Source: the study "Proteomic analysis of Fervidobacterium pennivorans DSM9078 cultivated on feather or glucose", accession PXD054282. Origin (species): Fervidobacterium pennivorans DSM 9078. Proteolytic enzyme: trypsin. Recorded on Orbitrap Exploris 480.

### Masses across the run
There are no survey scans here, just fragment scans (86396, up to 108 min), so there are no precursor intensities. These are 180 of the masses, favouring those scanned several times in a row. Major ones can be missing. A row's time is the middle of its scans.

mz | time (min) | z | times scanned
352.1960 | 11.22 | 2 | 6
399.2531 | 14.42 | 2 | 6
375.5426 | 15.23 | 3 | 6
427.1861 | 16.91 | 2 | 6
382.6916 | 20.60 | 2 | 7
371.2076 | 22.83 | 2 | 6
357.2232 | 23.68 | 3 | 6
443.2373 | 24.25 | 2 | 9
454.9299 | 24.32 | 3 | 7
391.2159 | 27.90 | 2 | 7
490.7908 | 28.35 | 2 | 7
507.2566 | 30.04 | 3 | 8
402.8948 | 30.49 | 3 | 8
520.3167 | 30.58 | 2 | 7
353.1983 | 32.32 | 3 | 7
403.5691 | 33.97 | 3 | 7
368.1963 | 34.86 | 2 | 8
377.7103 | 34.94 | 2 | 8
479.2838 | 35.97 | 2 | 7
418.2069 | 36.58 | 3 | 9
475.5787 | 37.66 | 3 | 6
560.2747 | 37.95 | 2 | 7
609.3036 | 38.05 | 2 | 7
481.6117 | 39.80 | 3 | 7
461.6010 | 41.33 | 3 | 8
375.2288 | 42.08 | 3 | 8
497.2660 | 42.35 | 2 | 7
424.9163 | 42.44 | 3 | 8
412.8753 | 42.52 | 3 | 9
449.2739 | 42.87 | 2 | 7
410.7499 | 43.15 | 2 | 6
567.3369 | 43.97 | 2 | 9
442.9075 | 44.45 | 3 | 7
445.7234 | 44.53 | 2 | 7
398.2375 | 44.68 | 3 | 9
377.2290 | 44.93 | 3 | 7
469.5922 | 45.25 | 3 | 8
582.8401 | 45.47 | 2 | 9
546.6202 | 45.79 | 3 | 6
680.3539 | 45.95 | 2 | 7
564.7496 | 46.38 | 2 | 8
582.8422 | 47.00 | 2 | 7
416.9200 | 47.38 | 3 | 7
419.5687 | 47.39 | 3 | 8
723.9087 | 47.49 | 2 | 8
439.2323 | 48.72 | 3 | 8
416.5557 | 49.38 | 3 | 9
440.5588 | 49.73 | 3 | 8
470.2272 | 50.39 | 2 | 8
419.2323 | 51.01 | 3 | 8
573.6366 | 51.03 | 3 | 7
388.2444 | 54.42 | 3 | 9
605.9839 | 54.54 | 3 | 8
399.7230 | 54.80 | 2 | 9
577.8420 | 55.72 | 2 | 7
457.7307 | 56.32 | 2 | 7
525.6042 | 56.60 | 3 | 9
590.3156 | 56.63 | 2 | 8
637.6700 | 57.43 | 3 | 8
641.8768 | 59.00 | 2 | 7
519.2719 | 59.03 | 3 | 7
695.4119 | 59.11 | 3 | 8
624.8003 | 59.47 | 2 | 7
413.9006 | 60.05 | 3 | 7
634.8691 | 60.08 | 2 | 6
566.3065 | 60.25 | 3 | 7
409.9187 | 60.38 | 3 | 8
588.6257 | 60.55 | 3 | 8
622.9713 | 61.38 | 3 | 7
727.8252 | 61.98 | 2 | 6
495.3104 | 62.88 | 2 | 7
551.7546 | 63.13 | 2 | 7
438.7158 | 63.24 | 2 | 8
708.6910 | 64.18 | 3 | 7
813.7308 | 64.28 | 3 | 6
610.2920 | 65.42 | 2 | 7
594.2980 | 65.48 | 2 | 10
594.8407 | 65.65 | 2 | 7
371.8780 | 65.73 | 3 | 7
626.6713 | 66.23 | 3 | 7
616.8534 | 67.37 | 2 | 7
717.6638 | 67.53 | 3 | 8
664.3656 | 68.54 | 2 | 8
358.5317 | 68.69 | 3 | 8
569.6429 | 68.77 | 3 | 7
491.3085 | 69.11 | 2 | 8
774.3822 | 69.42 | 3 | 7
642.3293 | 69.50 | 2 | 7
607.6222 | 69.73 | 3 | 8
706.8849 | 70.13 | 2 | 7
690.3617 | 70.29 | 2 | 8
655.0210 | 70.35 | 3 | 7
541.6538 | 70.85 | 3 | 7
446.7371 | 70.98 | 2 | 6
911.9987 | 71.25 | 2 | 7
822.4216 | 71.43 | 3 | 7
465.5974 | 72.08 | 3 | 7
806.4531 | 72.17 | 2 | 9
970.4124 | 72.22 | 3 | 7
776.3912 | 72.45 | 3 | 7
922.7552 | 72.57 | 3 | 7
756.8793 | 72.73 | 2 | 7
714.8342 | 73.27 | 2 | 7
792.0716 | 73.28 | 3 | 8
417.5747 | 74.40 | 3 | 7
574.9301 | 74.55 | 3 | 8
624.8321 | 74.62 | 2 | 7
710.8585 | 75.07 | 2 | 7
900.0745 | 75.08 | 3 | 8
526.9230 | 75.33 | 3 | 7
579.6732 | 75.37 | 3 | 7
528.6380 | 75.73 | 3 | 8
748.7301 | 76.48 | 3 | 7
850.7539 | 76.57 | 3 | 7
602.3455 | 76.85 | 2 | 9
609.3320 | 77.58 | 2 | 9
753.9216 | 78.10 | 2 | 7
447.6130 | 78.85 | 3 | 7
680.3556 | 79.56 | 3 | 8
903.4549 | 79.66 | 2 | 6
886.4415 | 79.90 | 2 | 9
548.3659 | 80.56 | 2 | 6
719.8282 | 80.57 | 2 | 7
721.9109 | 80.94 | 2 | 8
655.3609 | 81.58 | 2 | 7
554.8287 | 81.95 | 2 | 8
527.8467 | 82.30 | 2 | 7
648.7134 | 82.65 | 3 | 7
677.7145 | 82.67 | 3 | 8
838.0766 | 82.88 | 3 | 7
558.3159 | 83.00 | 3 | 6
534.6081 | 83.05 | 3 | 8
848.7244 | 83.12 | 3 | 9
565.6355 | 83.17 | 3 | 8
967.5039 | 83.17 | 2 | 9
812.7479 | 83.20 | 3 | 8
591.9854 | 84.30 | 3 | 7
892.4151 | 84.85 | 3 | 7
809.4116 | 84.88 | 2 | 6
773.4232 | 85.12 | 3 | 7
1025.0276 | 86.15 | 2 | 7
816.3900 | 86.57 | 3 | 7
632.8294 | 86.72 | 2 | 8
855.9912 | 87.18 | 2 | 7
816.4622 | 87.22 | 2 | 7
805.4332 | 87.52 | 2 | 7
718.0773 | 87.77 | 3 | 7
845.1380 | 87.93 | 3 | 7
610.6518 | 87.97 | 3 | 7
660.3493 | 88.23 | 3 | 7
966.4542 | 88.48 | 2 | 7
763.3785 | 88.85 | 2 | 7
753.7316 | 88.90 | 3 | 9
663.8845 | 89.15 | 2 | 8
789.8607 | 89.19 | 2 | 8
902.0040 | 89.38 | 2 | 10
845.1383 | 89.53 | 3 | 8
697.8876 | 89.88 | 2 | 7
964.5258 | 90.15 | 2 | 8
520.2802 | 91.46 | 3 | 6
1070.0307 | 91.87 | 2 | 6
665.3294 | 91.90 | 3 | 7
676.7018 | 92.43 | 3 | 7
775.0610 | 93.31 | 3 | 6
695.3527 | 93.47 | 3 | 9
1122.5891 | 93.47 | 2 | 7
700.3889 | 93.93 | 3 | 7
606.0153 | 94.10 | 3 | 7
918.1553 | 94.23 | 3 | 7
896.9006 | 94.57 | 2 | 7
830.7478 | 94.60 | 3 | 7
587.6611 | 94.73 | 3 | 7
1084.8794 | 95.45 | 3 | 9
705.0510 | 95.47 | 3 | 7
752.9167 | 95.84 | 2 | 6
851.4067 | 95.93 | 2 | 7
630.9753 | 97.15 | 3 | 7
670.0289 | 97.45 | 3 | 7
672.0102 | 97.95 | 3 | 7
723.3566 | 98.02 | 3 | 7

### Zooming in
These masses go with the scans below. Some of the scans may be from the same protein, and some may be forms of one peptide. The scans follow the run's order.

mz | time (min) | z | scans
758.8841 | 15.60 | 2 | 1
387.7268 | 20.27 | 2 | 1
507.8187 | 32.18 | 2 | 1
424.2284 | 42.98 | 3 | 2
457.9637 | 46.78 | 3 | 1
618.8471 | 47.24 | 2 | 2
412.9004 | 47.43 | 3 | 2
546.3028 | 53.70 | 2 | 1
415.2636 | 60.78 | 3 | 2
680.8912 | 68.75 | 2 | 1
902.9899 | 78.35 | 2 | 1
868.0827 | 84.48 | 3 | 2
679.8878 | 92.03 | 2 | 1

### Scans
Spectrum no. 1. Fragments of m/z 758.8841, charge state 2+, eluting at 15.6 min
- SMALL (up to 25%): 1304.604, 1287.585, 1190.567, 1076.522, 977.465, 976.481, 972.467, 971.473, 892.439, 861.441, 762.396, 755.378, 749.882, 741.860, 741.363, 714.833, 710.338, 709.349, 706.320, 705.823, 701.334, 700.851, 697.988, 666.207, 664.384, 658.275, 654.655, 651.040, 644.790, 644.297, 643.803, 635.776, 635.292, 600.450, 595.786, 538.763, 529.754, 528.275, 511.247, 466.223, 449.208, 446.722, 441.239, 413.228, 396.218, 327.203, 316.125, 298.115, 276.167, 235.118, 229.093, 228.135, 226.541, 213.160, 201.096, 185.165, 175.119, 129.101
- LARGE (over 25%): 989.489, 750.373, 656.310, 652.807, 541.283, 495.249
Candidates:
1. VLNNSPHVDQHTR, 99%
From: Transcriptional regulator (Ferpe_1811, H9UEC1)
Fragment assignments:
175.119 y(1)+
185.165 a(2)+
201.096 internal-NN-CO
213.160 b(2)+
228.135 internal-LN
229.093 internal-NN
235.118 internal-PH
276.167 y(2)+
298.115 internal-NNS-H2O
316.125 internal-NNS
327.203 b(3)+
413.228 y(3)+
446.722 y(7)++
495.249 y(8)++
511.247 b(5)-NH3+
528.275 b(5)+
529.754 y(9)-H2O++
538.763 y(9)++
541.283 y(4)+
595.786 y(10)++
643.803 y(11)-H2O++
644.297 y(11)-NH3++
652.807 y(11)++
656.310 y(5)+
709.349 y(12)++
749.882 p-H2O++
750.373 p-NH3++
755.378 y(6)+
892.439 y(7)+
971.473 y(8)-H2O+
972.467 y(8)-NH3+
976.481 b(9)+
989.489 y(8)+
1076.522 y(9)+
1190.567 y(10)+
1287.585 y(11)-NH3+
1304.604 y(11)+

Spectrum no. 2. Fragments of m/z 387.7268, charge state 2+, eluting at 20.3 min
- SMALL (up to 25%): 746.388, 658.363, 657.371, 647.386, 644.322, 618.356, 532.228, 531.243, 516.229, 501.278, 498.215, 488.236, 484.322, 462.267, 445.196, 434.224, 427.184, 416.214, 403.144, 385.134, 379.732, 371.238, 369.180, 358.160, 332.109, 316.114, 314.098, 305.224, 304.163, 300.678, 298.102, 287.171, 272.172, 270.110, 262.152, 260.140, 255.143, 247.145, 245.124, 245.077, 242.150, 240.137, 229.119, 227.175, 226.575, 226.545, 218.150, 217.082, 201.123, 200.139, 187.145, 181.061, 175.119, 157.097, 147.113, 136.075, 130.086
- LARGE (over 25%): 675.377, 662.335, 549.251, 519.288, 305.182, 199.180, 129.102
Candidates:
1. VGVGTVSR, 99%
From: Transcriptional regulator (Ferpe_1811, H9UEC1)
Fragment assignments:
129.102 a(2)+
157.097 b(2)+
175.119 y(1)+
245.124 y(2)-NH3+
262.152 y(2)+
300.678 y(6)-H2O++
462.267 y(4)+
501.278 y(5)-H2O+
519.288 y(5)+
618.356 y(6)+
657.371 y(7)-H2O+
675.377 y(7)+

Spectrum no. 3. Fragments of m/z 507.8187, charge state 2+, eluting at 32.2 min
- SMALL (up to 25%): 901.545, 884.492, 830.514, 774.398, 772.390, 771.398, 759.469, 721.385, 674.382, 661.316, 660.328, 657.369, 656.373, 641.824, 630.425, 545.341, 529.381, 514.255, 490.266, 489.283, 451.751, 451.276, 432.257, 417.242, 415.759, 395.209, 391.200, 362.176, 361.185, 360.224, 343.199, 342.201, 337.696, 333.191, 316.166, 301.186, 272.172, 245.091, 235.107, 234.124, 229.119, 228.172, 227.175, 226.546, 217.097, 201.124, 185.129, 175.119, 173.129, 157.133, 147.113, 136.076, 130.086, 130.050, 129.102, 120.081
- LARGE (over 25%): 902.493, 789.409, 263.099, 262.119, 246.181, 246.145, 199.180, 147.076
Candidates:
1. LAAETLIKR, 90%
From: Transcriptional regulator (Ferpe_1811, H9UEC1)
Fragment assignments:
157.133 a(2)+
175.119 y(1)+
185.129 b(2)+
228.172 a(3)+
415.759 y(7)++
451.276 y(8)++
529.381 y(4)+
630.425 y(5)+
759.469 y(6)+
830.514 y(7)+
901.545 y(8)+
Probably mixed in: ILDELREK, charge 2, m/z 508.29; its peaks: y(1)+ 147.113, b(2)+ 227.175, b(3)+ 342.201, y(3)+ 432.257, y(4)+ 545.341, y(5)+ 674.382, y(6)+ 789.409, y(7)+ 902.493

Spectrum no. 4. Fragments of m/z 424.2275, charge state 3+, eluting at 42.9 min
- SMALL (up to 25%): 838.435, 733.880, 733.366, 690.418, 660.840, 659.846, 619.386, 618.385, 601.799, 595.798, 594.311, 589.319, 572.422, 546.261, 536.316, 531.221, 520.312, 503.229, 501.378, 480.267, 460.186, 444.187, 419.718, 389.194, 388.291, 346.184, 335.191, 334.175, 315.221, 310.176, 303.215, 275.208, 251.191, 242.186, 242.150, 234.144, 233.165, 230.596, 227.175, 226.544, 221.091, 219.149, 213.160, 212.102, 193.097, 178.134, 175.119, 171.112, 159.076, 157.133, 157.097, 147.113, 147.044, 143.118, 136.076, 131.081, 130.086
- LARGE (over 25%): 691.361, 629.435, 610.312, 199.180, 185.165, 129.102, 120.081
Candidates:
1. VLGYFPNPHAR, 99%
From: Transcriptional regulator (Ferpe_1811, H9UEC1)
Fragment assignments:
120.081 immonium F
136.076 immonium Y
175.119 y(1)+
185.165 a(2)+
213.160 b(2)+
242.186 a(3)+
334.175 internal-LGY
346.184 y(6)++
419.718 y(7)++
480.267 y(4)+
594.311 y(5)+
691.361 y(6)+
838.435 y(7)+
Probably mixed in: SPQM[Oxidation]ALGAIIKK, charge 3, m/z 424.92; its peaks: y(1)+ 147.113, y(2)+ 275.208, y(3)+ 388.291, b(4)+ 460.186, y(4)+ 501.378, b(5)+ 531.221, y(6)+ 629.435

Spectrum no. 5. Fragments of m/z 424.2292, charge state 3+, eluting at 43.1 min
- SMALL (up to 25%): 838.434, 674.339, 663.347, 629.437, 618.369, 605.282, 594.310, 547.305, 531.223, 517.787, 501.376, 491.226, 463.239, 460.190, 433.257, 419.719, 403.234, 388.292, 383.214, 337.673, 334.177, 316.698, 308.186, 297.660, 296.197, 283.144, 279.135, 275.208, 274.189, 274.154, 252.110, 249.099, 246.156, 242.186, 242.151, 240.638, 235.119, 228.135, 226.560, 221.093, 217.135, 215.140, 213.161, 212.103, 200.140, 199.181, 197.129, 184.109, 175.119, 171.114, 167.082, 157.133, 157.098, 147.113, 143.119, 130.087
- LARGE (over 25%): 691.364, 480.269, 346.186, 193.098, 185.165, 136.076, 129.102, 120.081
Same precursor as scan 4 and at about the same time. Shared peaks include scan 4's b(2)+, y(1)+, y(4)+, y(5)+, y(6)+, y(6)++, y(7)+ and y(7)++.
Candidates:
1. VLGYFPNPHAR, 99%
From: Transcriptional regulator (Ferpe_1811, H9UEC1)
Fragment assignments:
120.081 immonium F
136.076 immonium Y
143.119 internal-LG-CO
171.114 internal-LG
175.119 y(1)+
184.109 internal-PN-CO
185.165 a(2)+
193.098 internal-GY-CO
212.103 internal-PN
213.161 b(2)+
221.093 internal-GY
235.119 internal-PH
240.638 y(4)++
242.186 a(3)+
246.156 y(2)+
297.660 y(5)++
334.177 internal-LGY
337.673 y(6)-NH3++
346.186 y(6)++
383.214 y(3)+
419.719 y(7)++
463.239 y(4)-NH3+
480.269 y(4)+
594.310 y(5)+
674.339 y(6)-NH3+
691.364 y(6)+
838.434 y(7)+
Probably mixed in: SPQM[Oxidation]ALGAIIKK, charge 3, m/z 424.92; its peaks: y(1)+ 147.113, y(2)+ 275.208, y(3)+ 388.292, b(4)+ 460.190, y(4)+ 501.376, b(5)+ 531.223, y(6)+ 629.437

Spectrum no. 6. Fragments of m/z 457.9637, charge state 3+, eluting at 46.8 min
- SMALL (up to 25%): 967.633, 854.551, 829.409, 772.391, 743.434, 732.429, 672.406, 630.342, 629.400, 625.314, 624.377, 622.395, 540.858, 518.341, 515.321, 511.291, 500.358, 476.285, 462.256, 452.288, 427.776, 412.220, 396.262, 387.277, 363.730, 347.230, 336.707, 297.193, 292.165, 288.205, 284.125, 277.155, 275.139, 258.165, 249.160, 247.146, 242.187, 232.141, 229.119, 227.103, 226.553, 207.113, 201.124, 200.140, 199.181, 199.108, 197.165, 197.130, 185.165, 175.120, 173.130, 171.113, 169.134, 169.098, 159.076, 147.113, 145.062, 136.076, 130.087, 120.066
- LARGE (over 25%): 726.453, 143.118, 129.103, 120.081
Candidates:
1. KYILKPELVIR, 99%
From: Transcriptional regulator (Ferpe_1811, H9UEC1)
Fragment assignments:
136.076 immonium Y
175.120 y(1)+
275.139 b(2)-NH3+
288.205 y(2)+
292.165 b(2)+
363.730 y(6)++
387.277 y(3)+
427.776 y(7)++
452.288 p-NH3+++
500.358 y(4)+
518.341 b(4)+
540.858 y(9)++
622.395 y(10)++
629.400 y(5)+
726.453 y(6)+
854.551 y(7)+
967.633 y(8)+

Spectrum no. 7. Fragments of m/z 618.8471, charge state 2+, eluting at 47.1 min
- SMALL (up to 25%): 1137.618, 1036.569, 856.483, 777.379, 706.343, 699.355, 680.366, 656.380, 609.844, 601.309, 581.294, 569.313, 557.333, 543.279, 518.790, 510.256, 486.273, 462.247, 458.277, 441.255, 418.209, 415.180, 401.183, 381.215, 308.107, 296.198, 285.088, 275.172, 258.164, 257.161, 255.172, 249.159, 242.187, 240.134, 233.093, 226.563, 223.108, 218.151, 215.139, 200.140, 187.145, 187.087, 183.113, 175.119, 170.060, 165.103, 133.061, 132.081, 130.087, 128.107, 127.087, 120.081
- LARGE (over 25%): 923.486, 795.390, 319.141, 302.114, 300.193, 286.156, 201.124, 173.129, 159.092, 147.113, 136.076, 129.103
Candidates:
1. VTIKDVAEYAK, 99%
From: Transcriptional regulator (Ferpe_1811, H9UEC1)
Fragment assignments:
129.103 y(1)-H2O+
130.087 y(1)-NH3+
136.076 immonium Y
147.113 y(1)+
173.129 a(2)+
183.113 b(2)-H2O+
187.145 internal-TI-CO
200.140 y(2)-H2O+
201.124 b(2)+
215.139 internal-TI
218.151 y(2)+
242.187 internal-IK
296.198 b(3)-H2O+
381.215 y(3)+
462.247 y(8)++
510.256 y(4)+
518.790 y(9)++
557.333 b(5)+
569.313 y(10)++
581.294 y(5)+
609.844 p-H2O++
680.366 y(6)+
777.379 y(7)-H2O+
795.390 y(7)+
856.483 b(8)+
923.486 y(8)+
1036.569 y(9)+
1137.618 y(10)+

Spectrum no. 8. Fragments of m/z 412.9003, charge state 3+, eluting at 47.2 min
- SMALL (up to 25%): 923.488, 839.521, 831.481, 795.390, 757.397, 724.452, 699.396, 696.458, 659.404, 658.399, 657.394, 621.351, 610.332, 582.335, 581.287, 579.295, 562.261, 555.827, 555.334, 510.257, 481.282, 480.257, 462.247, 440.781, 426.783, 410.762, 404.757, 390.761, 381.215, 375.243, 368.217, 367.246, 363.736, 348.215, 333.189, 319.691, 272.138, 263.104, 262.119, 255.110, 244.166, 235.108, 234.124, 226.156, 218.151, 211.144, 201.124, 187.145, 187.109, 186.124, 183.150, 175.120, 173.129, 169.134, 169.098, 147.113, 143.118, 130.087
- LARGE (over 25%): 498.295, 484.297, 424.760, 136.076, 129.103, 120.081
Same neutral mass as scan 7, at another charge and at about the same time. Shared peaks include that scan's b(2)+, y(1)+, y(2)+, y(3)+, y(4)+, y(7)+, y(8)+ and y(8)++.
Candidates:
1. VTIKDVAEYAK, 90%
From: Transcriptional regulator (Ferpe_1811, H9UEC1)
Fragment assignments:
129.103 y(1)-H2O+
130.087 y(1)-NH3+
136.076 immonium Y
147.113 y(1)+
173.129 a(2)+
201.124 b(2)+
218.151 y(2)+
381.215 y(3)+
462.247 y(8)++
510.257 y(4)+
795.390 y(7)+
923.488 y(8)+

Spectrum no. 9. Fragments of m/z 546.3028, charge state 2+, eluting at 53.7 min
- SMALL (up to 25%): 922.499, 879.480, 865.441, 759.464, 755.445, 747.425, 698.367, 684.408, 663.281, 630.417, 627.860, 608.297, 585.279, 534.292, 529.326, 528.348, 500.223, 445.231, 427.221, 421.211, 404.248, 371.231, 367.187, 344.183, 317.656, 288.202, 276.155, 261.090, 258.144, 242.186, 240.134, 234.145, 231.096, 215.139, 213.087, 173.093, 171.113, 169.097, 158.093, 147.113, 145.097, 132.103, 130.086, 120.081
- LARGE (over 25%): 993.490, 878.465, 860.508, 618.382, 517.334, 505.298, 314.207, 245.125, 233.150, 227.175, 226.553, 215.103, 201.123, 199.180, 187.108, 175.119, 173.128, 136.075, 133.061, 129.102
Candidates:
1. ILEKYPDTL, 70%
From: MEMO1 family protein Ferpe_1677 (Ferpe_1677, H9UDZ2), if the peptide is right
Fragment assignments:
132.103 y(1)+
136.075 immonium Y
199.180 a(2)+
215.139 y(2)-H2O+
227.175 b(2)+
233.150 y(2)+
234.145 b(4)-NH3++
427.221 y(4)-H2O+
445.231 y(4)+
608.297 y(5)+
865.441 y(7)+

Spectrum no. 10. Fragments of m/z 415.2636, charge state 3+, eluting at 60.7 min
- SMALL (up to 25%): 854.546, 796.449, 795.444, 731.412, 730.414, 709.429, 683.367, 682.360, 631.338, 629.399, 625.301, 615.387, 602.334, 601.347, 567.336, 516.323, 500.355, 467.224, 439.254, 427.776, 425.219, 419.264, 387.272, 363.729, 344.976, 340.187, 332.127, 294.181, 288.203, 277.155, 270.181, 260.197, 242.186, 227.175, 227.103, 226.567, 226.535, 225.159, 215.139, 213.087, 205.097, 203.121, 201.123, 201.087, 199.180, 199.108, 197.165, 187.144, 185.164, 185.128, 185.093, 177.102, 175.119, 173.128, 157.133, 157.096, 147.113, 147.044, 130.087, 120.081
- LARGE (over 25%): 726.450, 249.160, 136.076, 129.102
Compared with scan 6, the neutral mass is about 128.10 Da lighter. Recurring here: that scan's y(2)+, y(3)+, y(4)+, y(5)+, y(6)+, y(6)++, y(7)+ and y(7)++.
Candidates:
1. YILKPELVIR, 99%
From: Transcriptional regulator (Ferpe_1811, H9UEC1)
Fragment assignments:
136.076 immonium Y
175.119 y(1)+
199.108 internal-PE-CO
199.180 internal-IL-CO
227.103 internal-PE
227.175 internal-IL
242.186 internal-LK
249.160 a(2)+
277.155 b(2)+
288.203 y(2)+
340.187 internal-PEL
363.729 y(6)++
387.272 y(3)+
419.264 y(7)-NH3++
427.776 y(7)++
439.254 internal-PELV
500.355 y(4)+
615.387 b(5)+
629.399 y(5)+
709.429 y(6)-NH3+
726.450 y(6)+
854.546 y(7)+

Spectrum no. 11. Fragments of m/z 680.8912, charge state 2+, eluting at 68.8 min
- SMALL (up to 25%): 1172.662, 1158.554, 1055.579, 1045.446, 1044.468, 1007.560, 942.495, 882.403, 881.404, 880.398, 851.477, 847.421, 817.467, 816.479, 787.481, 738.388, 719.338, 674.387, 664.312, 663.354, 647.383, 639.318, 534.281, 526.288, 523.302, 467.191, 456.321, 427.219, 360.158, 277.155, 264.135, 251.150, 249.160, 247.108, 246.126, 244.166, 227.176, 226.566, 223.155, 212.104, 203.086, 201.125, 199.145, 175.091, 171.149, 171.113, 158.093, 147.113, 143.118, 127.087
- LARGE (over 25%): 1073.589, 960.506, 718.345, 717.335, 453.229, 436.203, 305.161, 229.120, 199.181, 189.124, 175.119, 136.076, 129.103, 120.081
Candidates:
1. ILEKYPDTLVVA, 75%
From: MEMO1 family protein Ferpe_1677 (Ferpe_1677, H9UDZ2), if the peptide is right
Fragment assignments:
136.076 immonium Y
171.113 y(2)-H2O+
189.124 y(2)+
199.181 a(2)+
227.176 b(2)+
427.219 internal-PDTL
526.288 internal-PDTLV
647.383 b(5)+
942.495 b(8)-H2O+
960.506 b(8)+
1055.579 b(9)-H2O+
1073.589 b(9)+
1172.662 b(10)+

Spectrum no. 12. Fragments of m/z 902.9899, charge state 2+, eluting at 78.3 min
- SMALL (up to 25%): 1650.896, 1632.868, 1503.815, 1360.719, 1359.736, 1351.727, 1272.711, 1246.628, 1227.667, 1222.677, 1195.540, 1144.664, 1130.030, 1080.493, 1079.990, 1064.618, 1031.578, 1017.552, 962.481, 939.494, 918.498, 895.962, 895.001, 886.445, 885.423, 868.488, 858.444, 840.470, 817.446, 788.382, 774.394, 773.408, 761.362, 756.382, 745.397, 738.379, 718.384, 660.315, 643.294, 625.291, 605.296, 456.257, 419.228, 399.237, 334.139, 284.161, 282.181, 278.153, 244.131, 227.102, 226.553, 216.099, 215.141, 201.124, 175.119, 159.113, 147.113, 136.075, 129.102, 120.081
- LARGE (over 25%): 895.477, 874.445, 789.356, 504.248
Candidates:
1. LSTGSSQLITVITPEMK, 99%
From: Transcriptional regulator (Ferpe_1811, H9UEC1)
Fragment assignments:
129.102 y(1)-H2O+
147.113 y(1)+
201.124 b(2)+
278.153 y(2)+
284.161 b(3)-H2O+
504.248 y(4)+
605.296 y(5)+
643.294 b(7)-H2O+
718.384 y(6)+
756.382 b(8)-H2O+
774.394 b(8)+
817.446 y(7)+
918.498 y(8)+
1031.578 y(9)+
1144.664 y(10)+
1272.711 y(11)+
1359.736 y(12)+
1503.815 y(14)+

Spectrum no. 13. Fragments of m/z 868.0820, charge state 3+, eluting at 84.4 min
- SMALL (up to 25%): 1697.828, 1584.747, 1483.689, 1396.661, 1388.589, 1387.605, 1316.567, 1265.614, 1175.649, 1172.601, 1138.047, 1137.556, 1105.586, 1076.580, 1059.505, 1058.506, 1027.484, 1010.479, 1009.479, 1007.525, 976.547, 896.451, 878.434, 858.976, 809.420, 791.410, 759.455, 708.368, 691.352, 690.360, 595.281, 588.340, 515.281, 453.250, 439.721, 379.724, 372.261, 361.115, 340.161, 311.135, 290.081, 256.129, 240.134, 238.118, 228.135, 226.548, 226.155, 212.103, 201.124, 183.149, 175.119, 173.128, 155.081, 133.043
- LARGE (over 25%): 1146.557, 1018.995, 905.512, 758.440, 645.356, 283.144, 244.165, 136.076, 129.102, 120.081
Candidates:
1. FYPGTPNQLTSMC[Carbamidomethyl]EAFLGSEKPK, 99%
From: MEMO1 family protein Ferpe_1677 (Ferpe_1677, H9UDZ2)
Fragment assignments:
120.081 immonium F
129.102 y(1)-H2O+
133.043 immonium C(cam)
136.076 immonium Y
155.081 internal-PG
212.103 internal-PN
226.155 y(2)-H2O+
238.118 internal-PGT-H2O
244.165 y(2)+
256.129 internal-PGT
283.144 a(2)+
290.081 internal-C[Carbamidomethyl]E
311.135 b(2)+
340.161 internal-PNQ
361.115 internal-C[Carbamidomethyl]EA
372.261 y(3)+
379.724 y(7)++
588.340 y(5)+
595.281 internal-PGTPNQ
645.356 y(6)+
758.440 y(7)+
905.512 y(8)+
976.547 y(9)+
1010.479 y(18)-NH3++
1018.995 y(18)++
1105.586 y(10)+
1137.556 y(21)-H2O++
1138.047 y(21)-NH3++
1146.557 y(21)++
1265.614 y(11)+
1396.661 y(12)+
1483.689 y(13)+
1584.747 y(14)+
1697.828 y(15)+

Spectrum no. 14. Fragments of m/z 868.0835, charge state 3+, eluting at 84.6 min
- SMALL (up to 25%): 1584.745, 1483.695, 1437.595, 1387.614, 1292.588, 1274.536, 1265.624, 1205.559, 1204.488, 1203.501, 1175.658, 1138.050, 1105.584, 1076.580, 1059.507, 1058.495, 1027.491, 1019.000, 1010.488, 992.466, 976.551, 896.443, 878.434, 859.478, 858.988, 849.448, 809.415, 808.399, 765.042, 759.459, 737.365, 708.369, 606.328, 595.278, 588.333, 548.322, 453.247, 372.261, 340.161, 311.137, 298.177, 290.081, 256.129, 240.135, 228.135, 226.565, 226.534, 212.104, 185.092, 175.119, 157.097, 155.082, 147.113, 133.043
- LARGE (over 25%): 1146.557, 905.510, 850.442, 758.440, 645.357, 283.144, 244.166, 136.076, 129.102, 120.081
Same precursor as scan 13 and at about the same time. Shared peaks include scan 13's y(8)+, y(9)+, y(10)+, y(11)+, y(13)+, y(14)+, y(18)++ and y(21)++.
Candidates:
1. FYPGTPNQLTSMC[Carbamidomethyl]EAFLGSEKPK, 99%
From: MEMO1 family protein Ferpe_1677 (Ferpe_1677, H9UDZ2)
Fragment assignments:
120.081 immonium F
129.102 y(1)-H2O+
133.043 immonium C(cam)
136.076 immonium Y
147.113 y(1)+
155.082 internal-PG
212.104 internal-PN
244.166 y(2)+
256.129 internal-PGT
283.144 a(2)+
290.081 internal-C[Carbamidomethyl]E
311.137 b(2)+
340.161 internal-PNQ
372.261 y(3)+
453.247 internal-PNQL
588.333 y(5)+
645.357 y(6)+
758.440 y(7)+
905.510 y(8)+
976.551 y(9)+
1010.488 y(18)-NH3++
1019.000 y(18)++
1105.584 y(10)+
1138.050 y(21)-NH3++
1146.557 y(21)++
1265.624 y(11)+
1483.695 y(13)+
1584.745 y(14)+

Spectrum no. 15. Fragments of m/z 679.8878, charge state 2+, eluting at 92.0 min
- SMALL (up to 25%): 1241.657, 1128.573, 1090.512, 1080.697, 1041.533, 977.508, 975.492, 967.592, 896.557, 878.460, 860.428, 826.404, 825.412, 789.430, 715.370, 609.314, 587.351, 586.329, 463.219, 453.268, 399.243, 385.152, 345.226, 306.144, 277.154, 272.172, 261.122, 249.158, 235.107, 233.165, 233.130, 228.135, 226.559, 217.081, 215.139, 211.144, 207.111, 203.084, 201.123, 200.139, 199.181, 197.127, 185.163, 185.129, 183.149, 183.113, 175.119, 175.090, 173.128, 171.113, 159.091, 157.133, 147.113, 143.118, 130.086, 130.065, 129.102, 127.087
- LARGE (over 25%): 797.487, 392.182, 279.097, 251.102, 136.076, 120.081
Candidates:
1. DYLAVPIIEVAR, 99%
From: Transcriptional regulator (Ferpe_1811, H9UEC1)
Fragment assignments:
136.076 immonium Y
143.118 internal-AV-CO
157.133 internal-LA-CO
171.113 internal-AV
175.119 y(1)+
183.149 internal-PI-CO
185.129 internal-LA
197.127 internal-VP
211.144 internal-PI
249.158 internal-YL-CO
251.102 a(2)+
277.154 internal-YL
279.097 b(2)+
345.226 y(3)+
392.182 b(3)+
399.243 y(7)++
453.268 internal-PIIE
463.219 b(4)+
587.351 y(5)+
797.487 y(7)+
896.557 y(8)+
967.592 y(9)+

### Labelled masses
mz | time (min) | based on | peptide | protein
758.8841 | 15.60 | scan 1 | VLNNSPHVDQHTR | Transcriptional regulator (H9UEC1)
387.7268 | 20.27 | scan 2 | VGVGTVSR | Transcriptional regulator (H9UEC1)
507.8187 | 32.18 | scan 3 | LAAETLIKR | Transcriptional regulator (H9UEC1)
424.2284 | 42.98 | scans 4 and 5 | VLGYFPNPHAR | Transcriptional regulator (H9UEC1)
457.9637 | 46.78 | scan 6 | KYILKPELVIR | Transcriptional regulator (H9UEC1)
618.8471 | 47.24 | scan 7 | VTIKDVAEYAK | Transcriptional regulator (H9UEC1)
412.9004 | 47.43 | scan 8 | VTIKDVAEYAK | Transcriptional regulator (H9UEC1)
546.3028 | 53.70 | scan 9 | ILEKYPDTL (uncertain) | MEMO1 family protein Ferpe_1677 (H9UDZ2), if the peptide is right
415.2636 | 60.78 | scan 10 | YILKPELVIR | Transcriptional regulator (H9UEC1)
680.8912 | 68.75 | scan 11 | ILEKYPDTLVVA (uncertain) | MEMO1 family protein Ferpe_1677 (H9UDZ2), if the peptide is right
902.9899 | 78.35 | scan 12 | LSTGSSQLITVITPEMK | Transcriptional regulator (H9UEC1)
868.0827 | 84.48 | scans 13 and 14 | FYPGTPNQLTSMC[Carbamidomethyl]EAFLGSEKPK | MEMO1 family protein Ferpe_1677 (H9UDZ2)
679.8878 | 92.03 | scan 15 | DYLAVPIIEVAR | Transcriptional regulator (H9UEC1)

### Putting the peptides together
- Scans 1, 2, 3, 4, 5, 6, 7, 8, 10, 12 and 15: 9 peptides of Transcriptional regulator (Ferpe_1811, H9UEC1). These scans cover residues 11-42, 51-61, 63-79, 252-263, 302-310 and 321-331 of its 333 residues.